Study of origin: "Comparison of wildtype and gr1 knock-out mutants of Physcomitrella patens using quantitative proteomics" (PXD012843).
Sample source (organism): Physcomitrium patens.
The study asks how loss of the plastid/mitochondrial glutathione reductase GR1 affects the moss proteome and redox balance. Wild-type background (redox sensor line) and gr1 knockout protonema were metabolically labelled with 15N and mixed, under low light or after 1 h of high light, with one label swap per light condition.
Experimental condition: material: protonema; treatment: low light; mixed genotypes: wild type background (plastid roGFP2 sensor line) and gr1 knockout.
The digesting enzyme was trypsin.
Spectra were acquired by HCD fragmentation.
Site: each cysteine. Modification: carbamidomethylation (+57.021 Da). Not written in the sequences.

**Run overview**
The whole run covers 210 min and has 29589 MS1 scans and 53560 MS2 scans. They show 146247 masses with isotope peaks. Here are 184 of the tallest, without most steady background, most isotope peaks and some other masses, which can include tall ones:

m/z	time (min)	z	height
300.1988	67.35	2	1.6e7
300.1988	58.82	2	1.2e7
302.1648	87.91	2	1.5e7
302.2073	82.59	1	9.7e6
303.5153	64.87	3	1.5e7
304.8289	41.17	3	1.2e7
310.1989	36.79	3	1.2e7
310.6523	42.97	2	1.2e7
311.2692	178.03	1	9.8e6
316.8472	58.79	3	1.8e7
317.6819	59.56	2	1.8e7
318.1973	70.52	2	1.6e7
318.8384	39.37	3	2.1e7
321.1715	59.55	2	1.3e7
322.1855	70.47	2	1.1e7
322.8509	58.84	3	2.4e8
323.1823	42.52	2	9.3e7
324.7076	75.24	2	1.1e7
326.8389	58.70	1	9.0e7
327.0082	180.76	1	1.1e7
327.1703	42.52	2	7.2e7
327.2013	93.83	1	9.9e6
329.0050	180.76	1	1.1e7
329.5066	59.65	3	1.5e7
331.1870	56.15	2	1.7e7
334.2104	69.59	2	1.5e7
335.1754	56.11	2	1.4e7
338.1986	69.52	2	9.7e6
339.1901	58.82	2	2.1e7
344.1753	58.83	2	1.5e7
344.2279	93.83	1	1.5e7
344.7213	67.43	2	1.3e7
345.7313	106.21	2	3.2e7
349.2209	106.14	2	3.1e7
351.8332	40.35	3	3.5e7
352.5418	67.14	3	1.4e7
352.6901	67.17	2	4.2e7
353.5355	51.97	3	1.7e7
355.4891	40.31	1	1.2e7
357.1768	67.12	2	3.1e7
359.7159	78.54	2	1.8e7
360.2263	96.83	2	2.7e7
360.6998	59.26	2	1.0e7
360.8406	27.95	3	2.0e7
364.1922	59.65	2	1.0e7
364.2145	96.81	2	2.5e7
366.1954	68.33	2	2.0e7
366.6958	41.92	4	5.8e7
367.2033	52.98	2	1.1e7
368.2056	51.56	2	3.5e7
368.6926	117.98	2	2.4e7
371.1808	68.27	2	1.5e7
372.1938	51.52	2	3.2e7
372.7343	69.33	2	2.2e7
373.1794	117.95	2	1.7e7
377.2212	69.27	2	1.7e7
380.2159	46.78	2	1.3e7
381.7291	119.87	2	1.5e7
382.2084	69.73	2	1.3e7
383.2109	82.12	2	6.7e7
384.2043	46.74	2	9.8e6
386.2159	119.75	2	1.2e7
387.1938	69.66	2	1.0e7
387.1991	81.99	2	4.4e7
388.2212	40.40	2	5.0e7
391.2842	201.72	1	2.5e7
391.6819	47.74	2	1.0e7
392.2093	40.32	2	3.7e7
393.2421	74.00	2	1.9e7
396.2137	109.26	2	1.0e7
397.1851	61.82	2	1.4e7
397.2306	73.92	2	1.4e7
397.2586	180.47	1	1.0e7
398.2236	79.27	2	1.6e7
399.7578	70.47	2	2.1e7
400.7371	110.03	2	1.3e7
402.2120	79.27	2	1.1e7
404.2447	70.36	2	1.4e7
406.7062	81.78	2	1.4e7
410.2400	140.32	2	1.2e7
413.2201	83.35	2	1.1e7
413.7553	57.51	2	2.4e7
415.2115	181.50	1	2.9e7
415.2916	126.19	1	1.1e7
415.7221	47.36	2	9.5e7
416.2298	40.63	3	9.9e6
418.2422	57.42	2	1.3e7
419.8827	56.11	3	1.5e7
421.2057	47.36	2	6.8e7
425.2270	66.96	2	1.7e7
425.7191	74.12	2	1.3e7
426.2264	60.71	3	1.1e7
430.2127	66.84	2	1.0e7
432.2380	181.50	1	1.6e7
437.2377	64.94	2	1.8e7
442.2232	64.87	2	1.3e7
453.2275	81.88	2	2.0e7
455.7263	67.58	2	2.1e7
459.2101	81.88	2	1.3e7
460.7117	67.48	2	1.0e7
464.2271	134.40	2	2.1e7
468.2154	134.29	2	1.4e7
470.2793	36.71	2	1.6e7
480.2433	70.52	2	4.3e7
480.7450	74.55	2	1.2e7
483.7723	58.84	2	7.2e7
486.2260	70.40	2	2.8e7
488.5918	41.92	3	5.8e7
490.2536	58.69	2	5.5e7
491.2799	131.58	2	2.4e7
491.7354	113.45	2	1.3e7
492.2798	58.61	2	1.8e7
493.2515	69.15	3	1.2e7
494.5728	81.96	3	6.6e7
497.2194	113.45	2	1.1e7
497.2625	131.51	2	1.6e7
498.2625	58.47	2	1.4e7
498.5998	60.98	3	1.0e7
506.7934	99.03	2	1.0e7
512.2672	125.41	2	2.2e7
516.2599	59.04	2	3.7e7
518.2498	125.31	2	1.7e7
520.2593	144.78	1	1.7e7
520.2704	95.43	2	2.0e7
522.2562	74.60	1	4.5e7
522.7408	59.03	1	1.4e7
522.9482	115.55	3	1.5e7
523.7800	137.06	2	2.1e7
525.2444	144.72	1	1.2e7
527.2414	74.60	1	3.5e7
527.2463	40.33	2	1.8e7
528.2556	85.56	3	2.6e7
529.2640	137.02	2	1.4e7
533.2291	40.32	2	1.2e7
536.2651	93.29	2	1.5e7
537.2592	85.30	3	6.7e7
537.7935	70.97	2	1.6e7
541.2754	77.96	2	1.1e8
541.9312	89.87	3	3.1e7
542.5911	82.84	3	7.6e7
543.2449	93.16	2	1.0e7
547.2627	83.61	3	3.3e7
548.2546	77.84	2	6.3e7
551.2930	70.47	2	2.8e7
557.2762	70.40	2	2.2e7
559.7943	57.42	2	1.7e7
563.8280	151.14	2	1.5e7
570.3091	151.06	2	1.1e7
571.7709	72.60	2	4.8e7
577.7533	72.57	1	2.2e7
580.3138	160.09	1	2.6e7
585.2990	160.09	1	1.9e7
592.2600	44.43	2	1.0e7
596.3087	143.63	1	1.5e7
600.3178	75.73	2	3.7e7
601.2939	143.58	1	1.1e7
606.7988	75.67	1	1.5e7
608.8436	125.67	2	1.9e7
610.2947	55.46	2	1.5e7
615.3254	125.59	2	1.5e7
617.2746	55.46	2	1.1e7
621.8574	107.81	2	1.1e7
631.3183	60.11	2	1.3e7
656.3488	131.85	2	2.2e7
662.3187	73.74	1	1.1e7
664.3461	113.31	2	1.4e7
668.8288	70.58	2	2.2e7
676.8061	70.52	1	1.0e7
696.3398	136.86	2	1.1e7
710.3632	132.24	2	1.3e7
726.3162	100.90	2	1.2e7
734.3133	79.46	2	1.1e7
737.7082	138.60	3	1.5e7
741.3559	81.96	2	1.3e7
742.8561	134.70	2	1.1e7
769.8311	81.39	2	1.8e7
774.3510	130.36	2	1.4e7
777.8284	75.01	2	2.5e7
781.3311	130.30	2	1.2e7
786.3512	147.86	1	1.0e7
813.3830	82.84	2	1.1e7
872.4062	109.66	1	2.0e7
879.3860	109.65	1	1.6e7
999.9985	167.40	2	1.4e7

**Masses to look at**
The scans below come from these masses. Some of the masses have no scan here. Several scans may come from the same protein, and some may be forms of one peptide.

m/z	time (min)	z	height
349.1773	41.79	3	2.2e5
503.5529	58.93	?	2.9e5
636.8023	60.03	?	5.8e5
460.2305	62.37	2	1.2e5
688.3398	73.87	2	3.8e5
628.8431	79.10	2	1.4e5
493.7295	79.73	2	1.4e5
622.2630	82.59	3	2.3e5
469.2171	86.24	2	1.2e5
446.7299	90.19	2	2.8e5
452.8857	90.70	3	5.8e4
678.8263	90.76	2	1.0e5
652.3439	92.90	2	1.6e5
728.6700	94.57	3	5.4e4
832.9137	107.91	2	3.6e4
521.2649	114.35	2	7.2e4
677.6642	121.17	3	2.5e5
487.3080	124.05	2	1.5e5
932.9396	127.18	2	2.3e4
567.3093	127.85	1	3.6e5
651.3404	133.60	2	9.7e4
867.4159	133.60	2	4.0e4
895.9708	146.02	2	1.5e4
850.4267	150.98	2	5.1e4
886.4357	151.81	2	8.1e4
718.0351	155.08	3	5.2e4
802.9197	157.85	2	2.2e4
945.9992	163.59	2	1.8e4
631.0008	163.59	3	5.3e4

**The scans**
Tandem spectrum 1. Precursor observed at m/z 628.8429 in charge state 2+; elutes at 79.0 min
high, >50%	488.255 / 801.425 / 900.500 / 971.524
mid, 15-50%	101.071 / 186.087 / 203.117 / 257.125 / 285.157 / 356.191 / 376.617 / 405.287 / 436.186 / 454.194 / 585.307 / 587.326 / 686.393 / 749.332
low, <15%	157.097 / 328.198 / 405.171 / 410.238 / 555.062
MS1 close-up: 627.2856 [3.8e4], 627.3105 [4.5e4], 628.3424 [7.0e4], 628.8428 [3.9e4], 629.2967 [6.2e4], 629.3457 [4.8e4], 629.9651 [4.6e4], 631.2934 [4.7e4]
Peak identities: 101.07: Imm-Q | 157.10: b2 | 186.09: GQ internal | 257.13: GQA internal | 285.16: b3 | 328.20: a4 | 356.19: b4 | 488.26: y5 | 587.33: y6 | 686.39: y7 | 801.43: y8 | 900.50: y9 | 971.52: y10
Possible identities:
#1 VGQAVDVVGQAGR with an M+1 precursor [fairly high]

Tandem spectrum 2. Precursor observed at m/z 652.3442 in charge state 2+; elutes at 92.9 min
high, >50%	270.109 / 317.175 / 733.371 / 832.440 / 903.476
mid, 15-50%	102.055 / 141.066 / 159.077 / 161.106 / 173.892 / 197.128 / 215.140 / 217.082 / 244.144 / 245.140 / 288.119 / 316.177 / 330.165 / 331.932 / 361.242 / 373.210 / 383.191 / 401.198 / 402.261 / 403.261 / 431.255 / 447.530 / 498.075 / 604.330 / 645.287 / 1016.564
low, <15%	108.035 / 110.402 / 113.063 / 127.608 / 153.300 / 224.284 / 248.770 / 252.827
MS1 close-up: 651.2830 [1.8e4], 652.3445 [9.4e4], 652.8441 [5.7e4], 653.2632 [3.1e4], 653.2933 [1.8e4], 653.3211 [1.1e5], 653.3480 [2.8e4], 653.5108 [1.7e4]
Peak identities: 102.06: Imm-E | 141.07: b2-H2O | 159.08: b2 | 197.13: TL-H2O internal | 215.14: TL internal | 217.08: SE internal | 270.11: b3-H2O | 288.12: b3 | 330.17: SEL internal | 361.24: y3 | 373.21: a4 | 383.19: b4-H2O | 401.20: b4 | 604.33: y5 | 733.37: y6 | 832.44: y7 | 903.48: y8 | 1016.56: y9
Possible identities:
#1 ASELAVEDQTLK [high]

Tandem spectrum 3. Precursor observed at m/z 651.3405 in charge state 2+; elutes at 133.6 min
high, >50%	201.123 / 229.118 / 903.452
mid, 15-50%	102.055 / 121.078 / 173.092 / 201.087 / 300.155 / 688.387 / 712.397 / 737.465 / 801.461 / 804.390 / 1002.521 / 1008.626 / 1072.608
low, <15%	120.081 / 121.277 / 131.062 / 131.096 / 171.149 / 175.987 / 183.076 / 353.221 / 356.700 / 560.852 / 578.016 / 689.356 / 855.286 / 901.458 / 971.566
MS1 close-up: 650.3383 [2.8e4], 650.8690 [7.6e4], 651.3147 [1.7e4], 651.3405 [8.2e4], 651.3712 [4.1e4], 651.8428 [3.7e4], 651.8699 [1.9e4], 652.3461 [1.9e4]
Peak identities: 102.06: a1 | 173.09: a2 | 183.08: b2-H2O | 201.09: b2 | 300.16: b3 | 689.36: y6 | 804.39: y7 | 903.45: y8 | 1002.52: y9
Possible identities:
#1 EAVVVDAAWDVK [fairly high]

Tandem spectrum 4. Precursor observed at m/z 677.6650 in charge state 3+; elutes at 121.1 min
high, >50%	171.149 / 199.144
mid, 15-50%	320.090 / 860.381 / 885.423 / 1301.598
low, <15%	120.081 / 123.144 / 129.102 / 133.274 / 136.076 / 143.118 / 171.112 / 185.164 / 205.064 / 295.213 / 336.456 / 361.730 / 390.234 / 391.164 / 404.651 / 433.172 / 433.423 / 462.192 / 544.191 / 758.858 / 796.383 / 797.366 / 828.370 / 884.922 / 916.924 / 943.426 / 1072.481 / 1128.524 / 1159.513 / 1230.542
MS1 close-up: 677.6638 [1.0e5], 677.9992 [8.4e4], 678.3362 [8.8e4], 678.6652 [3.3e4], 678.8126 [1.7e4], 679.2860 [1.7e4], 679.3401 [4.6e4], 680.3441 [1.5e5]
Peak identities: 120.08: Imm-F | 129.10: y1-H2O | 136.08: Imm-Y | 143.12: IG-CO internal | 171.11: IG internal | 171.15: a2 | 199.14: b2 | 205.06: GM[Oxidation] internal | 320.09: GM[Oxidation]D internal | 390.23: y3 | 433.17: IGM[Oxidation]D internal | 796.38: y6 | 860.38: y15 2+ | 884.92: y16-CH4SO 2+ | 885.42: b16 2+ | 916.92: y16 2+ | 1072.48: y8 | 1159.51: y9 | 1301.60: y11
Possible identities:
#1 VVIGM[Oxidation]DVAASEFYNEKDK [high]

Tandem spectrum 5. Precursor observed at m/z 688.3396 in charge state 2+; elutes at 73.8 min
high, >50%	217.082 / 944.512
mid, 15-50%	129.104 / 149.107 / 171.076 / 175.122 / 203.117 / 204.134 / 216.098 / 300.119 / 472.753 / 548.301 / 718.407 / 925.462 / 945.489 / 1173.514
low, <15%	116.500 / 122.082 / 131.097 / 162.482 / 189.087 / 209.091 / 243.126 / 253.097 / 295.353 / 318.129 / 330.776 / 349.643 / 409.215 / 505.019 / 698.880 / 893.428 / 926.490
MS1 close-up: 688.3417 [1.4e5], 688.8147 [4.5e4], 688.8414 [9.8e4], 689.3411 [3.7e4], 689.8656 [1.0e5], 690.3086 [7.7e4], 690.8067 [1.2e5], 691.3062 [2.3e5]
Peak identities: 189.09: a2 | 204.13: y2 | 216.10: TN internal | 217.08: b2 | 300.12: b3-H2O | 318.13: b3 | 472.75: y10 2+ | 548.30: y6 | 718.41: y8 | 926.49: y10-H2O | 944.51: y10
Possible identities:
#1 TDTNPEGLTAATGK [fairly high]

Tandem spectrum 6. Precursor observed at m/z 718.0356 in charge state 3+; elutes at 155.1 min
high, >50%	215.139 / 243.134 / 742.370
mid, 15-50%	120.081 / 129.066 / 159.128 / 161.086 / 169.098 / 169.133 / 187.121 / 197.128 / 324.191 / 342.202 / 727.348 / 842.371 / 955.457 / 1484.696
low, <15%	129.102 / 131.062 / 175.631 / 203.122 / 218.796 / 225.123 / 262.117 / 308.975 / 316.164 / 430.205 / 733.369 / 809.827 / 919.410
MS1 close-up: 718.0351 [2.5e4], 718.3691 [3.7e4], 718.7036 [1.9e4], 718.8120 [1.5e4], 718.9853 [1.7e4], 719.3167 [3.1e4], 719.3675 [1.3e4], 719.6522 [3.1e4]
Peak identities: 120.08: Imm-F | 129.07: AG internal | 129.10: y1-H2O | 169.10: PA internal | 169.13: PV-CO internal | 197.13: PV internal | 215.14: a2 | 225.12: b2-H2O | 243.13: b2 | 262.12: FN internal | 316.16: PAF internal | 324.19: b3-H2O | 342.20: b3 | 430.21: PAFN internal | 727.35: y8 | 733.37: y15-H2O 2+ | 742.37: y15 2+ | 842.37: y9 | 955.46: y10
Possible identities:
#1 EIVMPVPAFNVIN[Deamidated]GGSHAGNK [fairly high]

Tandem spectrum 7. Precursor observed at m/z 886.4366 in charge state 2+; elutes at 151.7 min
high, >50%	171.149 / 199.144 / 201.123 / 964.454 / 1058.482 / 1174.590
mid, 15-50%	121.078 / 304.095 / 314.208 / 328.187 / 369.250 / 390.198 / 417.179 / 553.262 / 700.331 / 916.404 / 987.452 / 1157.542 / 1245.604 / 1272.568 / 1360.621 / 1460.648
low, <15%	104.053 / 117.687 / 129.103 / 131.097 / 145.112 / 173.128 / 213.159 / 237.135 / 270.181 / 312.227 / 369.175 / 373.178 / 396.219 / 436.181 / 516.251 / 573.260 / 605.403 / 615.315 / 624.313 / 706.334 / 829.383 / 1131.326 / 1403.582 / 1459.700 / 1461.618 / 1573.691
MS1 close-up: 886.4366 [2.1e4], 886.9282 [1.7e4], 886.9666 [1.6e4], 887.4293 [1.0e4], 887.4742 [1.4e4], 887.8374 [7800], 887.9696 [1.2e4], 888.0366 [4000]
Peak identities: 104.05: Imm-M | 129.10: y1-H2O | 171.15: a2 | 199.14: b2 | 213.16: VI internal | 270.18: VIG internal | 304.10: GMD internal | 312.23: b3 | 369.25: b4 | 373.18: y3-NH3 | 390.20: y3 | 417.18: IGMD internal | 553.26: y4 | 615.32: b6 | 700.33: y5 | 829.38: y6 | 916.40: y7 | 987.45: y8 | 1058.48: y9 | 1157.54: y10 | 1272.57: y11 | 1460.65: y13
Possible identities:
#1 VVIGMDVAASEFYNEK [high]
Probably co-isolated: TVIVDAPLPGADAFSSGR/2 at m/z 886.97, with 201.12: b2 | 314.21: b3 | 624.31: y6 | 964.45: y10 | 1174.59: y12

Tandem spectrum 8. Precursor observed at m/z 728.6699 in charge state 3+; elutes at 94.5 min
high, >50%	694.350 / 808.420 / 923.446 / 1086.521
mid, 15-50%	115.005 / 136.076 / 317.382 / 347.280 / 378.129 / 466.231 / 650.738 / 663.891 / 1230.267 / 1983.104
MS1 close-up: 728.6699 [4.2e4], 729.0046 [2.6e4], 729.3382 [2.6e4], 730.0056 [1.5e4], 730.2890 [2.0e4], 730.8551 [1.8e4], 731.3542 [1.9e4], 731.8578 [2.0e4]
Peak identities: 136.08: Imm-Y | 694.35: b7 | 808.42: y7 | 923.45: y8 | 1086.52: y9
Possible identities:
#1 TGHVEAVQM[Oxidation]EYDPSQVSYK [low]

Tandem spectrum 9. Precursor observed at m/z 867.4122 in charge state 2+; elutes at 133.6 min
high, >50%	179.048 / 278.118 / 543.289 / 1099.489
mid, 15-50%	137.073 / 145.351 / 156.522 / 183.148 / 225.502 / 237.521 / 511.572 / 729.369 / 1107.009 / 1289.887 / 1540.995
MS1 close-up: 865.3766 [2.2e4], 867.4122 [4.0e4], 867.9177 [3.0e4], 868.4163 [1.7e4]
Peak identities: 179.05: y1 | 278.12: y2 | 543.29: b5 | 1099.49: b11
Possible identities:
#1 RGETVPEDSAGPIFVC [fairly high]

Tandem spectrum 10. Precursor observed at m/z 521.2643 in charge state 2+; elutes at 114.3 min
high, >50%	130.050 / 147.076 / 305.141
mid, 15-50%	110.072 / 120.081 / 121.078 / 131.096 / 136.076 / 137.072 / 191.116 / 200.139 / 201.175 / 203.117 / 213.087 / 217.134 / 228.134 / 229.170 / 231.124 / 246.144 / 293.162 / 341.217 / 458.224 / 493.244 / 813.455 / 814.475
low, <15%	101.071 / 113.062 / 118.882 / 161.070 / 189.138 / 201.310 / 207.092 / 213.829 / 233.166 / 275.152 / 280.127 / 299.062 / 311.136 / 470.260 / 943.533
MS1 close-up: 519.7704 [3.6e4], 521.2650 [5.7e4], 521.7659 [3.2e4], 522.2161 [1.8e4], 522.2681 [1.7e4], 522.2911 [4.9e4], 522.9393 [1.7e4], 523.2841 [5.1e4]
Peak identities: 101.07: Imm-Q | 130.05: y1-NH3 | 147.08: y1 | 200.14: a2 | 228.13: b2 | 246.14: y2 | 341.22: b3 | 458.22: y4 | 470.26: b4
Possible identities:
#1 LNIENPDVQ [high]

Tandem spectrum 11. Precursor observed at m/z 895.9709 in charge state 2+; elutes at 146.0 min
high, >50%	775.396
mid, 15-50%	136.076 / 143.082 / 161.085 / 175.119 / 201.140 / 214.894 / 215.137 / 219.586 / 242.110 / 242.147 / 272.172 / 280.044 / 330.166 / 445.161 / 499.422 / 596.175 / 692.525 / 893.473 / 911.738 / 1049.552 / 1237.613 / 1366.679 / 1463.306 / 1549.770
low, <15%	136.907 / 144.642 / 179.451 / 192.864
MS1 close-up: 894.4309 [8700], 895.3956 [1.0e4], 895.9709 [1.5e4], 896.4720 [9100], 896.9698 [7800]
Peak identities: 136.08: Imm-Y | 143.08: b2 | 175.12: y1 | 242.15: b3 | 775.40: y15 2+ | 893.47: y7 | 1049.55: y9 | 1549.77: y15
Possible identities:
#1 AAVPSGASTGVYEALELR [medium]

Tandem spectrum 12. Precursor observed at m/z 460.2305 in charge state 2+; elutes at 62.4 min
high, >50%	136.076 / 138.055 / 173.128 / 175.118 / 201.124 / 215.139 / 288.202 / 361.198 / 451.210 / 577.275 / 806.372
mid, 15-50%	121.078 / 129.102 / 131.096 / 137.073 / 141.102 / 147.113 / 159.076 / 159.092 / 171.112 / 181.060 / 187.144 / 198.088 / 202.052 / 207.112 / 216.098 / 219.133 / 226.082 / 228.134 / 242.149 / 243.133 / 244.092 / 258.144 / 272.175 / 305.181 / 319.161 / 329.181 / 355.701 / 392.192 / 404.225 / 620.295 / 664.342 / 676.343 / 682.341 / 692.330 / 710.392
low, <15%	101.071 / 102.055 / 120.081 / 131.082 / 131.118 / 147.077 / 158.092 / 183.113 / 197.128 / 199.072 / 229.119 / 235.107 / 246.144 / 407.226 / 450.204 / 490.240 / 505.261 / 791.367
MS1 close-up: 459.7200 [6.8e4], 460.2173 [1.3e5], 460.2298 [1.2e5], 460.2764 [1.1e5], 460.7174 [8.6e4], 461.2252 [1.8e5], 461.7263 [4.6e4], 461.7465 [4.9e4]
Peak identities: 102.06: Imm-E | 129.10: y1-H2O | 147.11: y1 | 228.13: b2 | 319.16: y3 | 329.18: a3 | 450.20: y4 | 692.33: y6 | 806.37: y7
Possible identities:
#1 INELMGDK [fairly high]

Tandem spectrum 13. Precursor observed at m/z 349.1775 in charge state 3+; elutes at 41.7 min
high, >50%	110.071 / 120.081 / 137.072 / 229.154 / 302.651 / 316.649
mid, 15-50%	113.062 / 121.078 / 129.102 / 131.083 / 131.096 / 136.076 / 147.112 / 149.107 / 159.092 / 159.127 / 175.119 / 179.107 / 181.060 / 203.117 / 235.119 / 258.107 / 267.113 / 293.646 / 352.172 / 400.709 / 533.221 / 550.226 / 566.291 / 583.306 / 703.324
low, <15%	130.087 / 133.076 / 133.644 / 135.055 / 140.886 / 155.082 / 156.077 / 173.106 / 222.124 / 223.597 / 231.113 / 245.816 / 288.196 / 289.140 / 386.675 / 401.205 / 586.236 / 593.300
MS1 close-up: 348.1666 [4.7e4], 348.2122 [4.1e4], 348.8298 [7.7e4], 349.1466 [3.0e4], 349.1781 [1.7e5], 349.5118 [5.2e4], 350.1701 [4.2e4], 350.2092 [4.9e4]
Peak identities: 110.07: Imm-H | 223.60: b5 2+ | 229.15: y2 | 258.11: b6-H2O 2+ | 267.11: b6 2+ | 316.65: b7 2+ | 352.17: b8 2+ | 533.22: b6 | 583.31: y6-NH3 | 703.32: b8
Possible identities:
#1 HGHGGSVANPL [high]

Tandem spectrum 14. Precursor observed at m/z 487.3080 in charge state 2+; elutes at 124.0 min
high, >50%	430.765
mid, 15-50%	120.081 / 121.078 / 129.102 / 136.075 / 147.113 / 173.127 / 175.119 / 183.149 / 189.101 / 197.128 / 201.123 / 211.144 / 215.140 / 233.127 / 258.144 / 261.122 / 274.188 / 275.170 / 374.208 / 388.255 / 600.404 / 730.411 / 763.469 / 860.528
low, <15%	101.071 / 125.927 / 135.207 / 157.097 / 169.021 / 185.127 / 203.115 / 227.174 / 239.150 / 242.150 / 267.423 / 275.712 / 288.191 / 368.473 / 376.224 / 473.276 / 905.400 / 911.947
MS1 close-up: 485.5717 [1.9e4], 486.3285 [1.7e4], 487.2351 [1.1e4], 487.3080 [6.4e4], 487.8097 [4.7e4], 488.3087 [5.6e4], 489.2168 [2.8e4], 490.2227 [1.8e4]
Peak identities: 101.07: Imm-Q | 129.10: y1-H2O | 136.08: Imm-Y | 147.11: y1 | 183.15: a2 | 211.14: b2 | 233.13: PY-CO internal | 242.15: IQ internal | 258.14: y2-NH3 | 261.12: PY internal | 275.17: y2 | 374.21: b3 | 376.22: YIV internal | 388.26: y3 | 430.77: y7 2+ | 473.28: PYIV internal | 600.40: y5 | 763.47: y6 | 860.53: y7
Possible identities:
#1 LPYIVIQK [high]

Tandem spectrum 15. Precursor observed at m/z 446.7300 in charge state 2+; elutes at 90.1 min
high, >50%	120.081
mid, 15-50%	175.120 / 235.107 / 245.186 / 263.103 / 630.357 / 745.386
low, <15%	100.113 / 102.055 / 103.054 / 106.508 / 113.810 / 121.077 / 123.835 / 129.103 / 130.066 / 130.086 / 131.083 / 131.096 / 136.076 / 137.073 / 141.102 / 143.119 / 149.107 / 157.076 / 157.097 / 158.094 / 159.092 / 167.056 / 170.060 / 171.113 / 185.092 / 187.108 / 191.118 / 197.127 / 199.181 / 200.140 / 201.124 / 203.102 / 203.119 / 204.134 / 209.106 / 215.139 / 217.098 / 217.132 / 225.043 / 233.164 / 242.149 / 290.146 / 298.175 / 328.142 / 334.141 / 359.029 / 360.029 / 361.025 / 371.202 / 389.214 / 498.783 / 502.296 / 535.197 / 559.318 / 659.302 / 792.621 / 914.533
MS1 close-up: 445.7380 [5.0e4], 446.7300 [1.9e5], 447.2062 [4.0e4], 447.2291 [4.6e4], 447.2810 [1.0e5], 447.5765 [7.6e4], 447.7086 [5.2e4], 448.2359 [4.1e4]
Peak identities: 120.08: Imm-F | 143.12: GI-CO internal | 158.09: y1-NH3 | 171.11: GI internal | 175.12: y1 | 235.11: a2 | 242.15: AGI internal | 263.10: b2 | 290.15: y2 | 334.14: b3 | 371.20: y3-H2O | 389.21: y3 | 502.30: y4 | 559.32: y5 | 630.36: y6 | 745.39: y7
Possible identities:
#1 FDAGIVDR [high]

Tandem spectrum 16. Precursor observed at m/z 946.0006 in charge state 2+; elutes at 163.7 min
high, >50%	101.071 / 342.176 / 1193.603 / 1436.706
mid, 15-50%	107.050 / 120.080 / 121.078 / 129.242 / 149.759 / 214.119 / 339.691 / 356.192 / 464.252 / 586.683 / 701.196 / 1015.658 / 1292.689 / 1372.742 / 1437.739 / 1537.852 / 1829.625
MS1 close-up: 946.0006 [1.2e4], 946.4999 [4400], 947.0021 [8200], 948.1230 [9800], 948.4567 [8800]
Peak identities: 101.07: Imm-Q | 214.12: b2 | 342.18: b3 | 356.19: NQI internal | 464.25: y4 | 1193.60: y11 | 1292.69: y12 | 1436.71: y14
Possible identities:
#1 VNQIGSVTESIEAVVM[Oxidation]AK [fairly high]

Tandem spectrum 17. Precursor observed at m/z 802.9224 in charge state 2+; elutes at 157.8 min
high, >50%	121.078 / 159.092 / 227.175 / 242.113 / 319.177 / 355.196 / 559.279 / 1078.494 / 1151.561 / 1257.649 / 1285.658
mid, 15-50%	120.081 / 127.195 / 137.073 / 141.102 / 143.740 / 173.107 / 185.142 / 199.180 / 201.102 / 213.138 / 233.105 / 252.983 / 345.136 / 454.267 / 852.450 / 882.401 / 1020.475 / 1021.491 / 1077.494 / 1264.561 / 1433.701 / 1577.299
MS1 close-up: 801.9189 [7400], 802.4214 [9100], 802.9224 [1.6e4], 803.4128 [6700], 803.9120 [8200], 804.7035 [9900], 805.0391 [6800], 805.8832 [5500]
Peak identities: 242.11: b2 | 355.20: b3 | 454.27: b4 | 559.28: y5 | 1151.56: y11
Possible identities:
#1 [Acetyl]-AQLVGTYATVPGTER [fairly high]

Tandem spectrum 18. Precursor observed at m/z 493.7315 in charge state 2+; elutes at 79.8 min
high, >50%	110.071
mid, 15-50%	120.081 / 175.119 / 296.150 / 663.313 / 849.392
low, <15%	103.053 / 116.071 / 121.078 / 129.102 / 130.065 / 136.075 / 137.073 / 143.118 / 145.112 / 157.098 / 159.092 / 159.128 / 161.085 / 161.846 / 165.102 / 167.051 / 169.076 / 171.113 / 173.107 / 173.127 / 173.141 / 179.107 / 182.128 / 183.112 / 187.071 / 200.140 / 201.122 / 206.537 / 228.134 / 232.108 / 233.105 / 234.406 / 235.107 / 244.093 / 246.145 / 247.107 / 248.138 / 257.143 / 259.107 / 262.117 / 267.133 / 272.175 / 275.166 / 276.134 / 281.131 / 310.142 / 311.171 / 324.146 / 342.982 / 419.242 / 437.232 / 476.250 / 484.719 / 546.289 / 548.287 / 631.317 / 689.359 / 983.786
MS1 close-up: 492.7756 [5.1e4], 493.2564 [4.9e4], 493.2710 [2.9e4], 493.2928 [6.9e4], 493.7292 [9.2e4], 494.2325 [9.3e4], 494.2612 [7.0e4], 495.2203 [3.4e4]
Peak identities: 110.07: Imm-H | 159.09: Imm-W | 175.12: y1 | 296.15: a2 | 324.15: b2 | 419.24: y3 | 484.72: p-H2O 2+ | 548.29: y4 | 663.31: y5 | 849.39: y6
Possible identities:
#1 HWDEMLR [high]

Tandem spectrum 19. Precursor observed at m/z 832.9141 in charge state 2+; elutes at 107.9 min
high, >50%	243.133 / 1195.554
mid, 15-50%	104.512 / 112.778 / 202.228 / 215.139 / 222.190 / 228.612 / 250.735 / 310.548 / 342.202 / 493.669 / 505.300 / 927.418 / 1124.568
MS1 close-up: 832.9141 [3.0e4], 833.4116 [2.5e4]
Peak identities: 215.14: a2 | 243.13: b2 | 342.20: b3 | 505.30: y5 | 1195.55: y11
Possible identities:
#1 LEVQTTMNQDALSSK [fairly high]

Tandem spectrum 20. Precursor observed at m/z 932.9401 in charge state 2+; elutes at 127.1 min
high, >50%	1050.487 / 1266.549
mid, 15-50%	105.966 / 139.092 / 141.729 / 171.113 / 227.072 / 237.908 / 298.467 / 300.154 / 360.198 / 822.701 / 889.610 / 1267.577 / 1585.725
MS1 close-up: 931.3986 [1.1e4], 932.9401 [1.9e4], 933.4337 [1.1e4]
Peak identities: 171.11: b2 | 300.15: b3 | 360.20: y3 | 1050.49: y10 | 1266.55: y12
Possible identities:
#1 GLEAEVSEGGENFSVGQR [fairly high]

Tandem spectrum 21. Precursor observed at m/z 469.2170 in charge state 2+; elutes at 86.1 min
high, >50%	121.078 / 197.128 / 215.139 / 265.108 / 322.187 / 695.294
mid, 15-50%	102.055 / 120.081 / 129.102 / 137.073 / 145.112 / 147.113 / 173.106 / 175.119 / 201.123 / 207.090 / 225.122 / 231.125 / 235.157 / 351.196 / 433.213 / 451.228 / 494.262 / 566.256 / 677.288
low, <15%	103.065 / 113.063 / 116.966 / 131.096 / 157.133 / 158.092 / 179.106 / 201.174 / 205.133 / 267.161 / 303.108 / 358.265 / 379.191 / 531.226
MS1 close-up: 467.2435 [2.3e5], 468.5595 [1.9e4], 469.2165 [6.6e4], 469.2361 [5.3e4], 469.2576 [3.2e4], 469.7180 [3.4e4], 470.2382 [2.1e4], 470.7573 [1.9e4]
Peak identities: 102.06: a1 | 120.08: Imm-F | 158.09: y1-NH3 | 175.12: y1 | 215.14: a2 | 225.12: b2-H2O | 322.19: y2 | 451.23: y3 | 566.26: y4 | 677.29: y5-H2O | 695.29: y5
Possible identities:
#1 ELEDEFR [fairly high]

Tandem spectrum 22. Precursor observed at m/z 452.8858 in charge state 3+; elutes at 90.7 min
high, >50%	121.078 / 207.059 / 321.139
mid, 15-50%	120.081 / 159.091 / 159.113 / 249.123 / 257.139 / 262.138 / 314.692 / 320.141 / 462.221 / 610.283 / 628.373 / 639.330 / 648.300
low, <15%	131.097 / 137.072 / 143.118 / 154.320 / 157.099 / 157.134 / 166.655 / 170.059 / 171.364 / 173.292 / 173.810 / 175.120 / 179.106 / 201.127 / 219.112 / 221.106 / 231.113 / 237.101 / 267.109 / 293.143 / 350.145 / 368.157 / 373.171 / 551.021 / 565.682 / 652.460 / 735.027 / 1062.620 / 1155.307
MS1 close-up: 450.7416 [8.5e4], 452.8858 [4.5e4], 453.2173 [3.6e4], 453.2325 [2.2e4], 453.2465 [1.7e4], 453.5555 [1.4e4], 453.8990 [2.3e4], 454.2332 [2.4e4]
Peak identities: 159.09: Imm-W | 262.14: y2 | 267.11: b2 | 350.15: b3-H2O | 368.16: b3 | 373.17: y3-H2O | 462.22: y4 | 610.28: b5 | 648.30: y5
Possible identities:
#1 HETIEVWAEDK [fairly high]

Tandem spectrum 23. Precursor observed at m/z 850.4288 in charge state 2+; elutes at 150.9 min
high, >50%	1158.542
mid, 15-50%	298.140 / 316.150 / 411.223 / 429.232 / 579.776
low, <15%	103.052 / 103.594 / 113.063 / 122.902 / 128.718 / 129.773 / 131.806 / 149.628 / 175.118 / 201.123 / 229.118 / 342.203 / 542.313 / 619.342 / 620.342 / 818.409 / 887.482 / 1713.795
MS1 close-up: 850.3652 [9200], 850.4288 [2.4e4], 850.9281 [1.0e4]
Peak identities: 175.12: y1 | 201.12: a2 | 229.12: b2 | 298.14: b3-H2O | 316.15: b3 | 411.22: b4-H2O | 429.23: b4 | 542.31: b5 | 579.78: y11 2+ | 1158.54: y11
Possible identities:
#1 DLSLLPGGDQTEIGER [fairly high]

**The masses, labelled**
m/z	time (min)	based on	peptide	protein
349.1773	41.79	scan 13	HGHGGSVANPL	BTB domain-containing protein (A0A2K1L7S7)
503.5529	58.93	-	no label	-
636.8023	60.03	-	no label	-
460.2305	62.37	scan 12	INELMGDK	phosphopyruvate hydratase (A9RBJ9)
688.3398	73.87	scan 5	TDTNPEGLTAATGK	Uncharacterized protein (A0A2K1LBN7)
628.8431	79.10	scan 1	VGQAVDVVGQAGR with an M+1 precursor	-
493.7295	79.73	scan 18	HWDEMLR	BTB domain-containing protein (A0A2K1L7S7)
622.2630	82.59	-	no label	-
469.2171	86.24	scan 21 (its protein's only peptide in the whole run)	ELEDEFR	Uncharacterized protein (A0A7I4AGZ3) (rests on one peptide)
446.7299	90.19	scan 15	FDAGIVDR	Uncharacterized protein (A0A2K1LBN7)
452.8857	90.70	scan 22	HETIEVWAEDK	BTB domain-containing protein (A0A2K1L7S7)
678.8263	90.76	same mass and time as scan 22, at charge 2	HETIEVWAEDK	BTB domain-containing protein (A0A2K1L7S7)
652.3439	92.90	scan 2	ASELAVEDQTLK	Metallo-beta-lactamase domain-containing protein (A0A2K1KVU8)
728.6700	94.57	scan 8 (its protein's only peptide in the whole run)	TGHVEAVQM[Oxidation]EYDPSQVSYK (uncertain)	peptide-methionine (S)-S-oxide reductase (A9SML9), if the peptide is right (rests on one peptide)
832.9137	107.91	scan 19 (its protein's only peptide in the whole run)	LEVQTTMNQDALSSK	Superoxide dismutase (A0A2K1IXZ4) (rests on one peptide)
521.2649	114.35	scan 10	LNIENPDVQ	BTB domain-containing protein (A0A2K1L7S7)
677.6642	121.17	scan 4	VVIGM[Oxidation]DVAASEFYNEKDK	phosphopyruvate hydratase (A9RBJ9)
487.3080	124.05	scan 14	LPYIVIQK	BTB domain-containing protein (A0A2K1L7S7)
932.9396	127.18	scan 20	GLEAEVSEGGENFSVGQR	ABC-type xenobiotic transporter (A0A2K1JQH6)
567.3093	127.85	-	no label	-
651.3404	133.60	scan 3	EAVVVDAAWDVK	Metallo-beta-lactamase domain-containing protein (A0A2K1KVU8)
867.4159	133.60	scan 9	RGETVPEDSAGPIFVC	Uncharacterized protein (A0A2K1LBN7)
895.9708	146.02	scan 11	AAVPSGASTGVYEALELR (uncertain)	phosphopyruvate hydratase (A9RBJ9), if the peptide is right
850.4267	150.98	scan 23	DLSLLPGGDQTEIGER	ABC-type xenobiotic transporter (A0A2K1JQH6)
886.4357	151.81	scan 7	VVIGMDVAASEFYNEK	phosphopyruvate hydratase (A9RBJ9)
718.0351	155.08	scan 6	EIVMPVPAFNVIN[Deamidated]GGSHAGNK	phosphopyruvate hydratase (A9RBJ9)
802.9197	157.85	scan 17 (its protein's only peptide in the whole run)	[Acetyl]-AQLVGTYATVPGTER	AIP1 (rests on one peptide)
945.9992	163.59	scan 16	VNQIGSVTESIEAVVM[Oxidation]AK	phosphopyruvate hydratase (A9RBJ9)
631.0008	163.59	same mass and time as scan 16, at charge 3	VNQIGSVTESIEAVVM[Oxidation]AK	phosphopyruvate hydratase (A9RBJ9)

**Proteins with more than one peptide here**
- Scans 2 and 3: 2 peptides of Metallo-beta-lactamase domain-containing protein (LOC112279898, A0A2K1KVU8). These scans cover residues 100-111 and 168-179 of its 373 residues.
- Scans 4, 6, 7, 12 and 16: 5 peptides of phosphopyruvate hydratase (LOC112280227, A9RBJ9). These scans cover residues 147-167, 245-262, 315-322 and 354-371 of its 445 residues. Scan 11 may belong here too.
- Scans 5, 9 and 15: 3 peptides of Uncharacterized protein (LOC112287209, A0A2K1LBN7). These scans cover residues 109-124, 186-199 and 279-286 of its 342 residues.
- Scans 10, 13, 14, 18 and 22: 5 peptides of BTB domain-containing protein (LOC112290268, A0A2K1L7S7). These scans cover residues 114-124, 156-162, 183-190, 201-211 and 229-237 of its 359 residues.
- Scans 20 and 23: 2 peptides of ABC-type xenobiotic transporter (LOC112289579, A0A2K1JQH6). These scans cover residues 723-738 and 1371-1388 of its 1632 residues.